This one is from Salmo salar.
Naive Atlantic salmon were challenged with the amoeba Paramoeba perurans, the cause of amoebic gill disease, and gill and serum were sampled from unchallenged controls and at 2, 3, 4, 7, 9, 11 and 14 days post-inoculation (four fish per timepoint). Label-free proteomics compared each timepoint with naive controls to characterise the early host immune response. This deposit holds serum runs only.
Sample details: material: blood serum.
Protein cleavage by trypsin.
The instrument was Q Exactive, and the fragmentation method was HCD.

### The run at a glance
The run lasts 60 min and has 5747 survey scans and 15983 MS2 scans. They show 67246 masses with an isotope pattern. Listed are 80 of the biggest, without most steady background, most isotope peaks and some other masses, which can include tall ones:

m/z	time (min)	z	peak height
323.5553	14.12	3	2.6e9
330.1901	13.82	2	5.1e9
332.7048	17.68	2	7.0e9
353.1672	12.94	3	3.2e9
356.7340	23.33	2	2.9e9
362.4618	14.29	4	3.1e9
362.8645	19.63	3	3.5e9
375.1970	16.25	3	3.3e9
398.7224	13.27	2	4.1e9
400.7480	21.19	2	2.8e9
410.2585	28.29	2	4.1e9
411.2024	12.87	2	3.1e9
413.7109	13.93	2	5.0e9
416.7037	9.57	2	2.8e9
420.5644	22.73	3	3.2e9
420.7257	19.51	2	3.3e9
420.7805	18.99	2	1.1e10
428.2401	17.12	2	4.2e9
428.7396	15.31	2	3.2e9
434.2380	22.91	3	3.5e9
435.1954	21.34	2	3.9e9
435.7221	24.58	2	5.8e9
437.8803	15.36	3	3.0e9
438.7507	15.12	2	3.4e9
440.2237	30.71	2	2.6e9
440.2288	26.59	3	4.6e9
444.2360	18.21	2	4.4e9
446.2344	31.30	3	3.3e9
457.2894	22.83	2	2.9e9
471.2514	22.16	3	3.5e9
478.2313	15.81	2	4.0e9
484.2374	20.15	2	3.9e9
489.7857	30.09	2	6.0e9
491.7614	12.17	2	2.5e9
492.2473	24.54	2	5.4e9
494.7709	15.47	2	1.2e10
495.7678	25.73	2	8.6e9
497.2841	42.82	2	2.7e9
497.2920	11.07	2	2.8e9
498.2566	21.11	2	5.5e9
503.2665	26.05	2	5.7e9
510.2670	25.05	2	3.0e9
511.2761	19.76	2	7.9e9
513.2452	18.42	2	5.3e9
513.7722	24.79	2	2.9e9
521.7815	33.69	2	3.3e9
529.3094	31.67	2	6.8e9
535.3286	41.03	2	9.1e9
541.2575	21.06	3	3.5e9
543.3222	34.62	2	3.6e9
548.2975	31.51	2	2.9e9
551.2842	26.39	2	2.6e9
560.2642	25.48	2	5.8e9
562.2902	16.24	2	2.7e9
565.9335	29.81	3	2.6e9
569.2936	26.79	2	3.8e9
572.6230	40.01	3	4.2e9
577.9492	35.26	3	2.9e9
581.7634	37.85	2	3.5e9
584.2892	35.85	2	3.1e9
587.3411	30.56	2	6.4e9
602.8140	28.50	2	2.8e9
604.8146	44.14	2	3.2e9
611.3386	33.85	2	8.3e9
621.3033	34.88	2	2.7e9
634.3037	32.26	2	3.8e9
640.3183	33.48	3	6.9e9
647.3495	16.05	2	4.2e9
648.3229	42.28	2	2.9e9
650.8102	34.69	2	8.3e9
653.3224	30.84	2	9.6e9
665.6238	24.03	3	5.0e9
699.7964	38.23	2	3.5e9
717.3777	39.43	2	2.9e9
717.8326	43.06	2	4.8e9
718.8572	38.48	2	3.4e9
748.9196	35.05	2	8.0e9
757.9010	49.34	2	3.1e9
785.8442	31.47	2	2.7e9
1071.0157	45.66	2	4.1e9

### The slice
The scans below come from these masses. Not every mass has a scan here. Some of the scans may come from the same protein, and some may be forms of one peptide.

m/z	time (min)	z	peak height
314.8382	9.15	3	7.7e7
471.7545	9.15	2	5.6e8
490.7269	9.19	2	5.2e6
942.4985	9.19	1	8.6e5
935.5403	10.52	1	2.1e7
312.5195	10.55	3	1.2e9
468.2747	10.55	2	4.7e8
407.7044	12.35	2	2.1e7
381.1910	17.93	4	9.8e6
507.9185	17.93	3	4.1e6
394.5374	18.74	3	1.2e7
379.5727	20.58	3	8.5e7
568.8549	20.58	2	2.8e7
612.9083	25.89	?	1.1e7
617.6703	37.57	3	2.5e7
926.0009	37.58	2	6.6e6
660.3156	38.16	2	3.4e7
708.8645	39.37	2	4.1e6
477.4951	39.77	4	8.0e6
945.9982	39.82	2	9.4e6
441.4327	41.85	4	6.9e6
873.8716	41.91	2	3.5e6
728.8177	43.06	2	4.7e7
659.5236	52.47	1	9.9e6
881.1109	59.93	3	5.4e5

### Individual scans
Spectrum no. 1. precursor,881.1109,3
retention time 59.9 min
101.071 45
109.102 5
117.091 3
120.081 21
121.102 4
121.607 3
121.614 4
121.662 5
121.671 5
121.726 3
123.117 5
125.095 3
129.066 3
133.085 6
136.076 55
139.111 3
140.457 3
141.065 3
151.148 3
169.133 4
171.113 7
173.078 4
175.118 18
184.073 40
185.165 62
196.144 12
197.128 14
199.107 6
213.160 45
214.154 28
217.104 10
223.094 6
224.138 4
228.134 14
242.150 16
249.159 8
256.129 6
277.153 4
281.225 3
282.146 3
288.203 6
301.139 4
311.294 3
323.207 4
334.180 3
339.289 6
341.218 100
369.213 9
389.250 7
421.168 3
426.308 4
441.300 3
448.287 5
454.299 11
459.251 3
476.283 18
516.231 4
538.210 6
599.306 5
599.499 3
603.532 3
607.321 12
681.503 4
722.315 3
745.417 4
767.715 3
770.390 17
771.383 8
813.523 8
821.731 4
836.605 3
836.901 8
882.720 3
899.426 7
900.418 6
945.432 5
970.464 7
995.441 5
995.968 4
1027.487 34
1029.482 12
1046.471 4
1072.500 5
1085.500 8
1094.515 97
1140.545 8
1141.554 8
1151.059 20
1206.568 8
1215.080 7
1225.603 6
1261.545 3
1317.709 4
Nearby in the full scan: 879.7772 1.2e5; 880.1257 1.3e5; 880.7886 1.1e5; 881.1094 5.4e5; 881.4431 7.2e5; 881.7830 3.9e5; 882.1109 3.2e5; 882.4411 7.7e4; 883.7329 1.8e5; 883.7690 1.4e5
Fragment ions: 101.071 is immonium Q, 120.081 is immonium F, 129.066 is internal GA, 136.076 is immonium Y, 171.113 is internal LG, 175.118 is y1, 185.165 is a2, 199.107 is internal PT, 213.160 is b2, 214.154 is internal QL-28, 228.134 is internal VQ, 242.150 is internal QL, 249.159 is internal LY-28, 277.153 is internal LY, 288.203 is y2, 323.207 is b3-18, 341.218 is b3, 389.250 is y3, 421.168 is internal GAEY, 426.308 is a4, 454.299 is b4, 459.251 is y4-17, 476.283 is y4, 538.210 is internal PTTTD[+21.9819], 607.321 is y5, 770.390 is y6, 899.426 is y7, 970.464 is y8, 1027.487 is y9, 1085.500 is y19-18^2+, 1094.515 is y19^2+, 1151.059 is y20^2+, 1206.568 is y21-17^2+, 1215.080 is y21^2+, 1225.603 is b11
Candidates:
- LVQLPTTTDSFLYLGAEYMSTIR plus a sodium ion in place of a proton (+21.982 Da), site not determined: 90%

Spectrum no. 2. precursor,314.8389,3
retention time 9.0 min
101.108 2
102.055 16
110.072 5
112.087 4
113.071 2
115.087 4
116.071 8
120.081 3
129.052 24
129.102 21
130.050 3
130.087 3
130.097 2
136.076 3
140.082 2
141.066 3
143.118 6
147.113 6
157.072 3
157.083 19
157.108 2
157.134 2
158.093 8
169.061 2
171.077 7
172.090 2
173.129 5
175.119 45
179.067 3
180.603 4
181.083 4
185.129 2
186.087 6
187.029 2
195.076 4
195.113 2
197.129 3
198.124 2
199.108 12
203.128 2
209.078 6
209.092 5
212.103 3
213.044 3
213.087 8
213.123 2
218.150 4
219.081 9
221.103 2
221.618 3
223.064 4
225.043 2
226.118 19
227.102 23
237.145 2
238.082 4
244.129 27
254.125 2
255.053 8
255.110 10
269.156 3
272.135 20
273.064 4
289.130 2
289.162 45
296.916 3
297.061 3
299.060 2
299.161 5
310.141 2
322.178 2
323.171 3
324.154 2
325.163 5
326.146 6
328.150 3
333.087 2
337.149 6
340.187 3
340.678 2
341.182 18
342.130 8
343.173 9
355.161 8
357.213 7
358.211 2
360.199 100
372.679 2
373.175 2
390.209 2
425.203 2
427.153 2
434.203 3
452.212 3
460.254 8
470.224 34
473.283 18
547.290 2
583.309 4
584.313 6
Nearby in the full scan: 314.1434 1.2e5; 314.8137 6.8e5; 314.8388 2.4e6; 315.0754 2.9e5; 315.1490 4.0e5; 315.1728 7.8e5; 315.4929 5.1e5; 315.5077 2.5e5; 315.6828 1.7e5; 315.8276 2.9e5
Fragment ions: 101.108 is a1, 102.055 is immonium E, 112.087 is immonium R-17, 157.108 is y1-18, 157.134 is internal LA-28, 158.093 is y1-17, 172.090 is y3-17^2+, 175.119 is y1, 180.603 is y3^2+, 185.129 is internal LA, 186.087 is internal AN, 213.087 is internal DP, 226.118 is b2-18, 227.102 is b2-17, 237.145 is y4^2+, 244.129 is b2, 272.135 is y2-17, 289.162 is y2, 322.178 is internal PEL-18, 323.171 is b3-18, 324.154 is b3-17, 340.187 is internal PEL, 341.182 is b3, 342.130 is internal DPE, 343.173 is y3-17, 360.199 is y3, 452.212 is b4-18, 470.224 is b4, 473.283 is y4, 583.309 is b5, 584.313 is y5-18
Candidates:
- KDPELANR: 99%

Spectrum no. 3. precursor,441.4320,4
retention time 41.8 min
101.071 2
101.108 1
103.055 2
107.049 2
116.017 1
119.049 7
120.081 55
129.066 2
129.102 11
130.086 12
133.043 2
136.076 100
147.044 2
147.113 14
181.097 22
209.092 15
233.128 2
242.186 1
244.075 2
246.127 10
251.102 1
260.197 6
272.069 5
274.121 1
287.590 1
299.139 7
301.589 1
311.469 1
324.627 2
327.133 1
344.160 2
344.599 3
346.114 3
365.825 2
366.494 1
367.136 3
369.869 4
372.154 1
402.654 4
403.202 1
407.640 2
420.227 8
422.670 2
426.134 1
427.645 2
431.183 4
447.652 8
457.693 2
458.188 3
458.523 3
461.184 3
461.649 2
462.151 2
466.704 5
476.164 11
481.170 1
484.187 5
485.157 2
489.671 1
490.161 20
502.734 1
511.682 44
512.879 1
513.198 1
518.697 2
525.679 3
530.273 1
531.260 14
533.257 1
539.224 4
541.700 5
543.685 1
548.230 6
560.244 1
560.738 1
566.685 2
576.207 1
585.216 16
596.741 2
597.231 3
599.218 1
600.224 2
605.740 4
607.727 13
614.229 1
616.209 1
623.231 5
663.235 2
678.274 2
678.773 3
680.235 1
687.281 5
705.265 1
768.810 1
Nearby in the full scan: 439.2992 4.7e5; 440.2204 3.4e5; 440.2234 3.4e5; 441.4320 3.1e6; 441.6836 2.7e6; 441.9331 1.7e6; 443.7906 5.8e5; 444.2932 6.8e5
Fragment ions: -
Candidates: not identified

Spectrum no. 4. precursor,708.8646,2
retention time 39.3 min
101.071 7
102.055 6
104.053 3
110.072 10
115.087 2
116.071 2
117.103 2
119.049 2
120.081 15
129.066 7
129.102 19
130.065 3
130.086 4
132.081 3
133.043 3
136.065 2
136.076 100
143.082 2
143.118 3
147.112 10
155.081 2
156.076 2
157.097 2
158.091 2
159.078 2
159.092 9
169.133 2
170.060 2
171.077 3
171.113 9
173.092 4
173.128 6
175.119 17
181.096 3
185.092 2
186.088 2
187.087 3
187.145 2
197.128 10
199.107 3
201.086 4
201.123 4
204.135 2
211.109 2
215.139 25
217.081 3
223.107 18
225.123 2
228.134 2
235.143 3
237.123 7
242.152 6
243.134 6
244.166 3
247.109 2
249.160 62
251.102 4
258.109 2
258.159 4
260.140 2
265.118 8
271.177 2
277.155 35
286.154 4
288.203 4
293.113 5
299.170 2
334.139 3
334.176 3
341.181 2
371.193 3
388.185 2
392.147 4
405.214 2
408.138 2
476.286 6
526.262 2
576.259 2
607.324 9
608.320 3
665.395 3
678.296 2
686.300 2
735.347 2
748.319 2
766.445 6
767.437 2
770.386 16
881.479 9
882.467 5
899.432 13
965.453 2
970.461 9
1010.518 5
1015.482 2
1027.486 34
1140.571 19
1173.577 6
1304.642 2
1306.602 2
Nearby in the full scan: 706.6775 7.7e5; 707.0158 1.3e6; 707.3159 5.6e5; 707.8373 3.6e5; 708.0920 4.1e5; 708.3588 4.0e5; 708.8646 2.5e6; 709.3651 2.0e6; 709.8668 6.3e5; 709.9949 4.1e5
Compared with scan 1, this peptide measures about 1224.60 Da lighter. Recurring here: scan 1's y1, y2, y4, y5, y6, y7, y8 and y9.
Fragment ions: 101.071 is internal GA-28, 102.055 is immonium E, 104.053 is immonium M, 129.066 is internal GA, 136.076 is immonium Y, 143.118 is internal LG-28, 158.091 is y1-17, 171.113 is internal LG, 173.092 is internal AE-28, 175.119 is y1, 187.145 is internal TI-28, 197.128 is internal TI-18, 201.086 is internal AE, 215.139 is internal TI, 242.152 is internal LGA, 249.160 is a2, 258.109 is internal GAE, 265.118 is internal EY-28, 271.177 is y2-17, 277.155 is b2, 288.203 is y2, 293.113 is internal EY, 334.176 is internal YLG, 371.193 is internal LGAE, 405.214 is internal YLGA, 476.286 is y4, 607.324 is y5, 770.386 is y6, 899.432 is y7, 970.461 is y8, 1027.486 is y9, 1140.571 is y10
Candidates:
- LYLGAEYMSTIR: 99%

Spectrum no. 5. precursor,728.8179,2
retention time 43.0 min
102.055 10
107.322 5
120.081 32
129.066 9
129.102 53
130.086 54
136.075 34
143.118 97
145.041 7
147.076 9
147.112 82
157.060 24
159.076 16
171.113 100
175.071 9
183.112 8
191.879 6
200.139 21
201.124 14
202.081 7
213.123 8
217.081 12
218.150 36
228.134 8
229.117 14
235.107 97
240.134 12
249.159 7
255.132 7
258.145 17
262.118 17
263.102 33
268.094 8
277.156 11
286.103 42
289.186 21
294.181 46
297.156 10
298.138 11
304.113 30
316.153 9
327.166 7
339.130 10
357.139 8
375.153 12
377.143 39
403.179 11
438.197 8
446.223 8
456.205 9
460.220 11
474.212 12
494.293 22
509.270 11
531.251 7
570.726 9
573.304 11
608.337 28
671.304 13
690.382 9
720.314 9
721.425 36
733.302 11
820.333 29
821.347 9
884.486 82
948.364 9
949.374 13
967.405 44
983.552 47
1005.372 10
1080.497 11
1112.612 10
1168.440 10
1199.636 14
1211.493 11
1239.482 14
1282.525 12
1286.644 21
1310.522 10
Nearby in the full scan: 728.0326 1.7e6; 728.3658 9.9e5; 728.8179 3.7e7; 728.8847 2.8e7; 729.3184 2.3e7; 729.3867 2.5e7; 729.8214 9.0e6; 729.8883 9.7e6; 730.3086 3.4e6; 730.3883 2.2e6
Fragment ions: 120.081 is immonium F, 129.102 is y1-18, 130.086 is y1-17, 136.075 is immonium Y, 147.112 is y1, 200.139 is y2-18, 201.124 is y2-17, 218.150 is y2, 235.107 is a2, 263.102 is b2, 289.186 is y3, 377.143 is b3, 509.270 is y5, 671.304 is y12^2+, 720.314 is p-17^2+, 733.302 is y7, 820.333 is y8, 948.364 is b8, 967.405 is y9, 1005.372 is b9, 1080.497 is y10, 1168.440 is b10, 1211.493 is a11, 1239.482 is b11, 1282.525 is a12, 1310.522 is b12
Candidates:
- DFNLFSSDGYAAK and a sodium ion in place of a proton (+21.982 Da), position not fixed by the fragments: 90%

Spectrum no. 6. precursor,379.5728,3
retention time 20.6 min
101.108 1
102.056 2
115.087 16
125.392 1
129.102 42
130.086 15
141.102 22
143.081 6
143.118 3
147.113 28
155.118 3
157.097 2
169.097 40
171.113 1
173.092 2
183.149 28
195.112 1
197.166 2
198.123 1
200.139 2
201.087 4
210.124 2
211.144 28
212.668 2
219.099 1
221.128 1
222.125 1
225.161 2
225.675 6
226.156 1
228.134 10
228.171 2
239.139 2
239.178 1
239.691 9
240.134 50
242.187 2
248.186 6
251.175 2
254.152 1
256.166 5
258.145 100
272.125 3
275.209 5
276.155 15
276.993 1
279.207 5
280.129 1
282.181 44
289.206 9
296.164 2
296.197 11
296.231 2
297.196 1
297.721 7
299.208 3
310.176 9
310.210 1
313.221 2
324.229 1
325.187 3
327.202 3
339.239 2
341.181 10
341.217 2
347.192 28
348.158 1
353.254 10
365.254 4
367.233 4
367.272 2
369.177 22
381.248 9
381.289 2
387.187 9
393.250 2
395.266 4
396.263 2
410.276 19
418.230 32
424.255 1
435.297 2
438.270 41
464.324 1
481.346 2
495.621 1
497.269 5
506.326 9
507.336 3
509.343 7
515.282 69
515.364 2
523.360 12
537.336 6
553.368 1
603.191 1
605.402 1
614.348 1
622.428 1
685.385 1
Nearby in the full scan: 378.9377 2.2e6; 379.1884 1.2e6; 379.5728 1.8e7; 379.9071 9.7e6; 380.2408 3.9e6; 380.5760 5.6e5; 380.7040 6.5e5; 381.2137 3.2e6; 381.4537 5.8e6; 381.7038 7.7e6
Fragment ions: 101.108 is immonium K, 102.056 is immonium E, 129.102 is y1-18, 130.086 is y1-17, 147.113 is y1, 225.161 is b2-17, 240.134 is internal PAA, 242.187 is b2, 258.145 is y5^2+, 272.125 is internal AAE, 276.155 is y2, 282.181 is internal PLA, 339.239 is b3, 347.192 is y3, 369.177 is internal PAAE, 381.248 is internal PLAV, 410.276 is internal KPLA, 418.230 is y4, 435.297 is b4-17, 497.269 is y5-18, 515.282 is y5, 523.360 is b5, 605.402 is b6-17, 614.348 is y6, 622.428 is b6, 685.385 is y7
Candidates:
- IKPLAVPAAEK: 99%

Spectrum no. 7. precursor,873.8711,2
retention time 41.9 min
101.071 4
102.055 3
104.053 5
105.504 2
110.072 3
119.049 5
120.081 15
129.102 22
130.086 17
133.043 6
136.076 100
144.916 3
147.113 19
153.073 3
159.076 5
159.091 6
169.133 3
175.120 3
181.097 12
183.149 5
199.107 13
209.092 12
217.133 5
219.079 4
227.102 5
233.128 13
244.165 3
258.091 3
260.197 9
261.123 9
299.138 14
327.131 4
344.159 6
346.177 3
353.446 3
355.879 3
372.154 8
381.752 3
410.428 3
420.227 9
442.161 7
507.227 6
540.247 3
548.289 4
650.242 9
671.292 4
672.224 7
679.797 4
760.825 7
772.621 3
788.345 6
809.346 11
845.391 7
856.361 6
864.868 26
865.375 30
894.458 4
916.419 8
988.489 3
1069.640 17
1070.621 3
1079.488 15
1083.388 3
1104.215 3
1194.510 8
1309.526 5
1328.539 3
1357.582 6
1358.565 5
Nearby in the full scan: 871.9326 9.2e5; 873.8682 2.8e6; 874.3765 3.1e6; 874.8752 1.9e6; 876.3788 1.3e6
Fragment ions: -
Candidates: unassigned

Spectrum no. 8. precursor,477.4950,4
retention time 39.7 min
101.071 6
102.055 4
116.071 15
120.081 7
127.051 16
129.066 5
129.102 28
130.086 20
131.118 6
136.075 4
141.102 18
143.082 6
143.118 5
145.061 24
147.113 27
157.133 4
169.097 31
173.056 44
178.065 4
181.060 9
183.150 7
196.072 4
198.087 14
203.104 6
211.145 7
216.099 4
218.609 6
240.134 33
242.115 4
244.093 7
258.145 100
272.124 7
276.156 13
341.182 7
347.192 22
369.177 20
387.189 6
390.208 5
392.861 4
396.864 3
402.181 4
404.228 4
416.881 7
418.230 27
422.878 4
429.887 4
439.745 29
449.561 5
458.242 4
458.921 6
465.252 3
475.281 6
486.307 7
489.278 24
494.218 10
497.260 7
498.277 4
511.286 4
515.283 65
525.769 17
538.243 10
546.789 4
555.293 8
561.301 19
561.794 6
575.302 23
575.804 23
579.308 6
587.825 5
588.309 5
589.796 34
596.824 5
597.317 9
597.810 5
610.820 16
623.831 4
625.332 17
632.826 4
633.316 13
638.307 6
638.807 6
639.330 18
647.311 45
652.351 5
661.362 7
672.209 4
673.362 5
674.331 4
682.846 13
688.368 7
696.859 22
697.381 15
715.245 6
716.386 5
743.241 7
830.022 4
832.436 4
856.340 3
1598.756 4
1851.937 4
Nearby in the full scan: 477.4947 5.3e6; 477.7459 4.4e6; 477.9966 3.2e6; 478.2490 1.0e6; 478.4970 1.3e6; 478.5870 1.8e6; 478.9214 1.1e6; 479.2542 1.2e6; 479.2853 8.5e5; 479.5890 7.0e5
Fragment ions: -
Candidates: unknown

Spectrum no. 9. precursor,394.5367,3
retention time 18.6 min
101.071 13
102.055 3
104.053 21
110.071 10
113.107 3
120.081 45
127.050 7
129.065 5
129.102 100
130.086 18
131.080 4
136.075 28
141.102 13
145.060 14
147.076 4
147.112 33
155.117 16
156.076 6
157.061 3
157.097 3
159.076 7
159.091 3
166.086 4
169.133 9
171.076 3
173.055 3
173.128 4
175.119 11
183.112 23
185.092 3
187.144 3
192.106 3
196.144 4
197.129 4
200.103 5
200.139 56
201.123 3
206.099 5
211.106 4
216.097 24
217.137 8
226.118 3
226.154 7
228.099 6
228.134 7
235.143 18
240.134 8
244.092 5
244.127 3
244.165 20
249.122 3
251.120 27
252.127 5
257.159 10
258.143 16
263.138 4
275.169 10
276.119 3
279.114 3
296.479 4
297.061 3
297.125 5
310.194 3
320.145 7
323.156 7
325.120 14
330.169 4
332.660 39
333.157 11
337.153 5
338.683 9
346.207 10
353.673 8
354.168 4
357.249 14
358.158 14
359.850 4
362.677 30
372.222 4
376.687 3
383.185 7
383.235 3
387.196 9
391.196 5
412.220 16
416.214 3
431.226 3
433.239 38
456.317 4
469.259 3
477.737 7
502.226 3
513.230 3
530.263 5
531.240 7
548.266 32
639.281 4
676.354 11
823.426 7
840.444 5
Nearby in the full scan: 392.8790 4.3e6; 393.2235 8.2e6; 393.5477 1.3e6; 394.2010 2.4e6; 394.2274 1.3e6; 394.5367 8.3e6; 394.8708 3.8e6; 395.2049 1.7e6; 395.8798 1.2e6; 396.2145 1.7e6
Fragment ions: 101.071 is immonium Q, 104.053 is immonium M, 120.081 is immonium F, 129.102 is y1-18, 130.086 is y1-17, 147.112 is y1, 200.139 is a2, 211.106 is b2-17, 228.134 is b2, 257.159 is y2-18, 258.143 is y2-17, 275.169 is y2, 330.169 is y6-17^2+, 338.683 is y6^2+, 346.207 is y3, 391.196 is internal FKD, 412.220 is y7^2+, 416.214 is y4-17, 433.239 is y4, 477.737 is y8^2+, 531.240 is y5-17, 548.266 is y5, 676.354 is y6, 823.426 is y7
Candidates:
- NLMFKDSAQK: 99%

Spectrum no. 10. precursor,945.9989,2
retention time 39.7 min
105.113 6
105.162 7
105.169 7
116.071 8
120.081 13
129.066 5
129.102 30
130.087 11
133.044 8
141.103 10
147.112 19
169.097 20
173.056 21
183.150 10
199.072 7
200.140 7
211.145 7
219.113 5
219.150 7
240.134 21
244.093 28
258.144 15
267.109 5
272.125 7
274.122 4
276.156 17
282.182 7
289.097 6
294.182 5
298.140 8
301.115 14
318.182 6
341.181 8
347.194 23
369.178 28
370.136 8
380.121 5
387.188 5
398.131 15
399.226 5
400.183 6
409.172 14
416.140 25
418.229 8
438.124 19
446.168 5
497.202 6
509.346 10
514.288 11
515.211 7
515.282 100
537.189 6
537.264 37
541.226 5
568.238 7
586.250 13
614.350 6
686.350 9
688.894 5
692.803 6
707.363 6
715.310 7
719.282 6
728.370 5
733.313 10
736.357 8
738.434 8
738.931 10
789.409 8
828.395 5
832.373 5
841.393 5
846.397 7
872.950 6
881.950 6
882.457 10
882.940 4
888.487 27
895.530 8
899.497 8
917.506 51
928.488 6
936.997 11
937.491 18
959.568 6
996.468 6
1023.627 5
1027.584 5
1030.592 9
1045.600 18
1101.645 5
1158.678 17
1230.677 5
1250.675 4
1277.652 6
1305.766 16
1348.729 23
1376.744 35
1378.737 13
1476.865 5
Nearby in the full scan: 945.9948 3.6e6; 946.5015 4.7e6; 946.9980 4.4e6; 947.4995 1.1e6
Fragment ions: -
Candidates: unassigned

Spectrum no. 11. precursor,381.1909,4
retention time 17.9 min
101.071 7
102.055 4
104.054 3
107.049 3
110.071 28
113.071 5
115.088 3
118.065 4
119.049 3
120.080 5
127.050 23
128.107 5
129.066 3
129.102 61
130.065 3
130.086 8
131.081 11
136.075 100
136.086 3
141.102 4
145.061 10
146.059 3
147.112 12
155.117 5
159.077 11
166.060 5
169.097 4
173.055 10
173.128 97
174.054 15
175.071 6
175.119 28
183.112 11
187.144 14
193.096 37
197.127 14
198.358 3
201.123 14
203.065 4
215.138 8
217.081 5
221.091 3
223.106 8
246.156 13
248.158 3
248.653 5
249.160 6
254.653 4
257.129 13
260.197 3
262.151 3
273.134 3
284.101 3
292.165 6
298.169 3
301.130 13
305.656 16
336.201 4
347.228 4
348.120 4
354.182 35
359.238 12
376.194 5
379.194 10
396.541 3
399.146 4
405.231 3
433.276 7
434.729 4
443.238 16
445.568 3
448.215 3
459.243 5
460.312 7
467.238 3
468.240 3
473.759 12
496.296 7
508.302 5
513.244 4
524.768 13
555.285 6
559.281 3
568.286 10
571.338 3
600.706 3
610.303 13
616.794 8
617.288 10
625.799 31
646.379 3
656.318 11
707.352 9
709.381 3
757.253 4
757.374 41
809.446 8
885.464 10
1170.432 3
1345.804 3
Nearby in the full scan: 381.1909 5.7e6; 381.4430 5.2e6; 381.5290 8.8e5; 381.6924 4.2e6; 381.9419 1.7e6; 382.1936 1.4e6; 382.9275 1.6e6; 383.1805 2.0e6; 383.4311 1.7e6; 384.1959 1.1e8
Fragment ions: 110.071 is immonium H, 131.081 is a2, 136.075 is immonium Y, 159.077 is b2, 175.119 is y1, 246.156 is y2, 248.653 is y4^2+, 359.238 is y3, 379.194 is y6^2+, 399.146 is internal TC[+57.0215]H, 434.729 is y7-17^2+, 443.238 is y7^2+, 496.296 is y4, 524.768 is y8^2+, 559.281 is y9-18^2+, 568.286 is y9^2+, 616.794 is y10-18^2+, 617.288 is y10-17^2+, 625.799 is y10^2+, 656.318 is y5, 757.374 is y6, 885.464 is y7
Candidates:
- ASIDSYKTC[+57.0215]HLAR: 99%

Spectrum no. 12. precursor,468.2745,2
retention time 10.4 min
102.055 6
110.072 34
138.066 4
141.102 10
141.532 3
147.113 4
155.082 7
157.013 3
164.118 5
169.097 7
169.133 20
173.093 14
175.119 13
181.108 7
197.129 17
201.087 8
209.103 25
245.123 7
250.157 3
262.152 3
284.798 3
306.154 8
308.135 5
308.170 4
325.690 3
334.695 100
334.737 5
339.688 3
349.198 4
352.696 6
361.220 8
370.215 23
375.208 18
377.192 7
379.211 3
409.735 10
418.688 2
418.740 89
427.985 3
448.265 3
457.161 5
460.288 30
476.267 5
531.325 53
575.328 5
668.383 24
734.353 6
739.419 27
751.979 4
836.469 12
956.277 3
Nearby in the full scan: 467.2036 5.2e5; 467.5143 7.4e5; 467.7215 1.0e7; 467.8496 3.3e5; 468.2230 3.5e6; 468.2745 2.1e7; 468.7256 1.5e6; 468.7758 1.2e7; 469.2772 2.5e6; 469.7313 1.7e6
Fragment ions: 110.072 is immonium H, 141.102 is internal PA-28, 169.097 is internal PA, 169.133 is a2, 175.119 is y1, 181.108 is internal AH-28, 197.129 is b2, 209.103 is internal AH, 245.123 is y2-17, 250.157 is b3-18, 262.152 is y2, 306.154 is internal PAH, 308.170 is internal HAV, 325.690 is y6-18^2+, 334.695 is y6^2+, 361.220 is y3, 370.215 is y7^2+, 377.192 is internal PAHA, 379.211 is internal AHAV, 409.735 is y8-18^2+, 418.740 is y8^2+, 448.265 is a5, 460.288 is y4, 476.267 is b5, 531.325 is y5, 575.328 is b6, 668.383 is y6, 739.419 is y7, 836.469 is y8
Candidates:
- VPAHAVVSR: 99%

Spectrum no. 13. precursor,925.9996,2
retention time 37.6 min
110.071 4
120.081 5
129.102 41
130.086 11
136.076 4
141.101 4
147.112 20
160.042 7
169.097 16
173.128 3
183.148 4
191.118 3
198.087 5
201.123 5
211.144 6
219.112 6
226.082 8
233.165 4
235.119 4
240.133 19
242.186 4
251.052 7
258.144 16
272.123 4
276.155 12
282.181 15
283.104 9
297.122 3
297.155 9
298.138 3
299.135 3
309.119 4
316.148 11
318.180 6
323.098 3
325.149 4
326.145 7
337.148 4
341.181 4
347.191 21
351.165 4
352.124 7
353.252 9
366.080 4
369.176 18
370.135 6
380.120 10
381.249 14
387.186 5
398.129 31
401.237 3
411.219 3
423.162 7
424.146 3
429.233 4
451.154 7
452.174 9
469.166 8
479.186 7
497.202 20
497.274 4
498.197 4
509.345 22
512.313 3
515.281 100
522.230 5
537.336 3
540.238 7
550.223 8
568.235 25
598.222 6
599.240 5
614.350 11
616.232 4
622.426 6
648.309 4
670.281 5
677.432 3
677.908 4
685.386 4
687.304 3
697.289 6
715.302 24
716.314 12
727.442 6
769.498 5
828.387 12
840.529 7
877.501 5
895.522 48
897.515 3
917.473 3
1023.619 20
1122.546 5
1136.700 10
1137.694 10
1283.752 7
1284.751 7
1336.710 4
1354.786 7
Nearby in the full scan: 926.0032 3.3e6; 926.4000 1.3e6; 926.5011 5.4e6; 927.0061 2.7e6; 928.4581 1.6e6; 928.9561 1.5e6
Relative to scan 6, the neutral mass is about 714.29 Da heavier. The peaks in common include that scan's y1, y2, y3, y5, y6 and y7.
Fragment ions: 120.081 is immonium F, 129.102 is y1-18, 130.086 is y1-17, 141.101 is internal PA-28, 147.112 is y1, 169.097 is internal PA, 183.148 is internal PL-28, 191.118 is internal AF-28, 198.087 is a3, 211.144 is internal PL, 219.112 is internal AF, 226.082 is b3, 240.133 is internal PAA, 242.186 is internal IK, 258.144 is y2-18, 272.123 is internal GDV, 276.155 is y2, 282.181 is internal PLA, 283.104 is b4, 318.180 is internal VAF, 347.191 is y3, 369.176 is internal PAAE, 370.135 is a5, 380.120 is b5-18, 381.249 is internal PLAV, 398.129 is b5, 479.186 is b6-18, 497.202 is b6, 497.274 is y5-18, 512.313 is y10^2+, 515.281 is y5, 540.238 is a7, 550.223 is b7-18, 568.235 is b7, 614.350 is y6, 677.908 is y13^2+, 685.386 is y7, 687.304 is a8, 697.289 is b8-18, 715.302 is b8, 727.442 is y14^2+, 828.387 is b9, 877.501 is y18^2+, 895.522 is y9, 1023.619 is y10, 1136.700 is y11, 1137.694 is y11 isotope
Candidates:
- D[-18.0106]GAGDVAFIKPLAVPAAEK: 85%
- other: 15%

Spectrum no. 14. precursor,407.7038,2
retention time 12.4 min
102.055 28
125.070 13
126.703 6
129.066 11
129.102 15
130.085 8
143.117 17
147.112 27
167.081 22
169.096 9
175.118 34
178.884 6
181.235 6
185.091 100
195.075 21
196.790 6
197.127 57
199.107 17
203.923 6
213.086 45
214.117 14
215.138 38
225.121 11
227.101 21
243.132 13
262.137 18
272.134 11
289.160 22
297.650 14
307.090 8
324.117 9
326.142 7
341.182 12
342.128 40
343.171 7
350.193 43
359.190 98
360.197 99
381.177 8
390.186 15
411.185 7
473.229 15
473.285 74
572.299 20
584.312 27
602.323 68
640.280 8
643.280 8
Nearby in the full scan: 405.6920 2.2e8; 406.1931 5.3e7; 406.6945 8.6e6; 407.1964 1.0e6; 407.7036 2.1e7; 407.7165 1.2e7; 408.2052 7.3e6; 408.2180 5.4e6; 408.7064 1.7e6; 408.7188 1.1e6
Relative to scan 2, the neutral mass is about 128.10 Da lighter. Recurring here: that scan's y1, y2, y3 and y4. Moved by the same mass: that scan's b3 to 213.086 (b2 here), b4 to 342.128 (b3 here).
Fragment ions: 102.055 is immonium E, 175.118 is y1, 185.091 is a2, 195.075 is b2-18, 199.107 is internal PE-28, 213.086 is b2, 215.138 is internal EL-28, 225.121 is internal EL-18, 227.101 is internal PE, 243.132 is internal EL, 272.134 is y2-17, 289.160 is y2, 324.117 is b3-18, 341.182 is y6-18^2+, 342.128 is b3, 343.171 is y3-17, 350.193 is y6^2+, 360.197 is y3, 473.285 is y4, 584.312 is y5-18, 602.323 is y5
Candidates:
- DPELANR: 99%

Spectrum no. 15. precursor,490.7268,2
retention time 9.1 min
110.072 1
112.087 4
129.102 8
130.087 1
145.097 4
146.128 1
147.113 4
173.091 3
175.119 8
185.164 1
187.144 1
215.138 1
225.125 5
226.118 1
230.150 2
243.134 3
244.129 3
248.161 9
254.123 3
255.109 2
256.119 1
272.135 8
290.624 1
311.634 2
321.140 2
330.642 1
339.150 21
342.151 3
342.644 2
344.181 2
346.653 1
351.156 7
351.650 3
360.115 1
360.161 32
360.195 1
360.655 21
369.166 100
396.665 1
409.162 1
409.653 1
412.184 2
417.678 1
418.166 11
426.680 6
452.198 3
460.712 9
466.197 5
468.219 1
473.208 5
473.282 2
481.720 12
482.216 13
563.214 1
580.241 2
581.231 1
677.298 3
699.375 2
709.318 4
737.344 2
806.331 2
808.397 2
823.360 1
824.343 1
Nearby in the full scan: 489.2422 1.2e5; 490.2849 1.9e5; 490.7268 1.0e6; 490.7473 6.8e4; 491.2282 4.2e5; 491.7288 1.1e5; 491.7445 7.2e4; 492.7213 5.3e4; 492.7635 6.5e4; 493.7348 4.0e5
Relative to scan 2, this peptide measures about 37.94 Da heavier. Recurring here: that scan's y1, y3 and y4.
Fragment ions: 112.087 is immonium R-17, 175.119 is y1, 272.135 is y2-17, 346.653 is b6^2+, 360.195 is y3, 417.678 is y7-18^2+, 418.166 is y7-17^2+, 426.680 is y7^2+, 473.282 is y4, 481.720 is p-18^2+, 482.216 is p-17^2+, 699.375 is y6, 806.331 is b7
Candidates:
- KDPELANR and a calcium ion in place of two protons (+37.947 Da), position not fixed by the fragments: 75%
- other: 25%

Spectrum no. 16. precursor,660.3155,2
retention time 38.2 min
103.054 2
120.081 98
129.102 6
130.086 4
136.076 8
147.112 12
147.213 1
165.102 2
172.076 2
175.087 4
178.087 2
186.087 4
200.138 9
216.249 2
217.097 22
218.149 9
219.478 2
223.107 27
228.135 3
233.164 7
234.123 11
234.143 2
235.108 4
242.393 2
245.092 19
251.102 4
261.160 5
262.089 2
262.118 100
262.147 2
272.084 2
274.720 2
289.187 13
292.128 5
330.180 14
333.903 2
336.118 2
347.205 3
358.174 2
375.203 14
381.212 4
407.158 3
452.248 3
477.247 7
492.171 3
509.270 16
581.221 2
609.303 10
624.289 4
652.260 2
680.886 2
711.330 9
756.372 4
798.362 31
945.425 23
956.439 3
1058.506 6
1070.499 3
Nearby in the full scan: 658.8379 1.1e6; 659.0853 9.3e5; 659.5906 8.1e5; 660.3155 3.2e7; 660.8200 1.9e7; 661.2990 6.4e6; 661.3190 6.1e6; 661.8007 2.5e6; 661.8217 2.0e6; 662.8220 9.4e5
Compared with scan 5, this peptide measures about 137.00 Da lighter. Shared peaks include scan 5's y1, y2, y3 and y5.
Fragment ions: 120.081 is immonium F, 129.102 is y1-18, 130.086 is y1-17, 136.076 is immonium Y, 147.112 is y1, 200.138 is y2-18, 217.097 is internal FS-18, 218.149 is y2, 228.135 is internal NL, 233.164 is internal LF-28, 234.123 is a2, 235.108 is internal FS, 245.092 is b2-17, 261.160 is internal LF, 262.118 is b2, 289.187 is y3, 292.128 is internal GYA, 336.118 is internal DGY, 347.205 is a3, 358.174 is b3-17, 375.203 is b3, 407.158 is internal DGYA, 452.248 is y4, 509.270 is y5, 609.303 is b5, 711.330 is y7, 798.362 is y8, 945.425 is y9, 1058.506 is y10
Candidates:
- FNLFSSDGYAAK: 99%

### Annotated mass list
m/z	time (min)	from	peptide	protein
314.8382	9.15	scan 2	KDPELANR	tf1 (or a close relative)
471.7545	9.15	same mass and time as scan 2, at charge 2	KDPELANR	tf1 (or a close relative)
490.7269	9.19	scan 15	KDPELANR with a calcium ion in place of two protons (+37.947 Da); the site is not settled (uncertain)	tf1 (or a close relative), if the peptide is right
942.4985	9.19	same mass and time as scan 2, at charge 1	KDPELANR	tf1 (or a close relative)
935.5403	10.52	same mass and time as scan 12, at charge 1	VPAHAVVSR	tf1 (or a close relative)
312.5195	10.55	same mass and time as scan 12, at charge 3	VPAHAVVSR	tf1 (or a close relative)
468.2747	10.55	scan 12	VPAHAVVSR	tf1 (or a close relative)
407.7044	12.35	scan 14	DPELANR	tf1 (or a close relative)
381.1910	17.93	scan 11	ASIDSYKTC[+57.0215]HLAR	tf1 (or a close relative)
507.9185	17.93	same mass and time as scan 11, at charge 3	ASIDSYKTC[+57.0215]HLAR	tf1 (or a close relative)
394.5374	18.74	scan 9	NLMFKDSAQK	tf1 (or a close relative)
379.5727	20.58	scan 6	IKPLAVPAAEK	tf1 (or a close relative)
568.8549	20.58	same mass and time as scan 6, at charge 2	IKPLAVPAAEK	tf1 (or a close relative)
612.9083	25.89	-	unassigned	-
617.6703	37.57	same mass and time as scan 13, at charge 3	D[-18.0106]GAGDVAFIKPLAVPAAEK	tf1 (or a close relative)
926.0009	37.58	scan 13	D[-18.0106]GAGDVAFIKPLAVPAAEK	tf1 (or a close relative)
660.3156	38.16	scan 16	FNLFSSDGYAAK	tf1 (or a close relative)
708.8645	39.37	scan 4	LYLGAEYMSTIR	tf1 (or a close relative)
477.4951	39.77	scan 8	unassigned	-
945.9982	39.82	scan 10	unassigned	-
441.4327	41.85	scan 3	unassigned	-
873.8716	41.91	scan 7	unassigned	-
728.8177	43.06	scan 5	DFNLFSSDGYAAK plus a sodium ion in place of a proton (+21.982 Da), site not determined	tf1 (or a close relative)
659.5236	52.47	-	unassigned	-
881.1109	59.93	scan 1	LVQLPTTTDSFLYLGAEYMSTIR with a sodium ion in place of a proton (+21.982 Da); the site is not settled	tf1 (or a close relative)

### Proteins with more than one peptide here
- Scans 1, 2, 4, 5, 6, 9, 11, 12, 13, 14 and 16: 11 peptides of Serotransferrin-1 (tf1, P80426). These scans cover residues 210-228, 241-270 and 280-325 of its 690 residues. Each could also come from a close relative. Scan 15 may belong here too.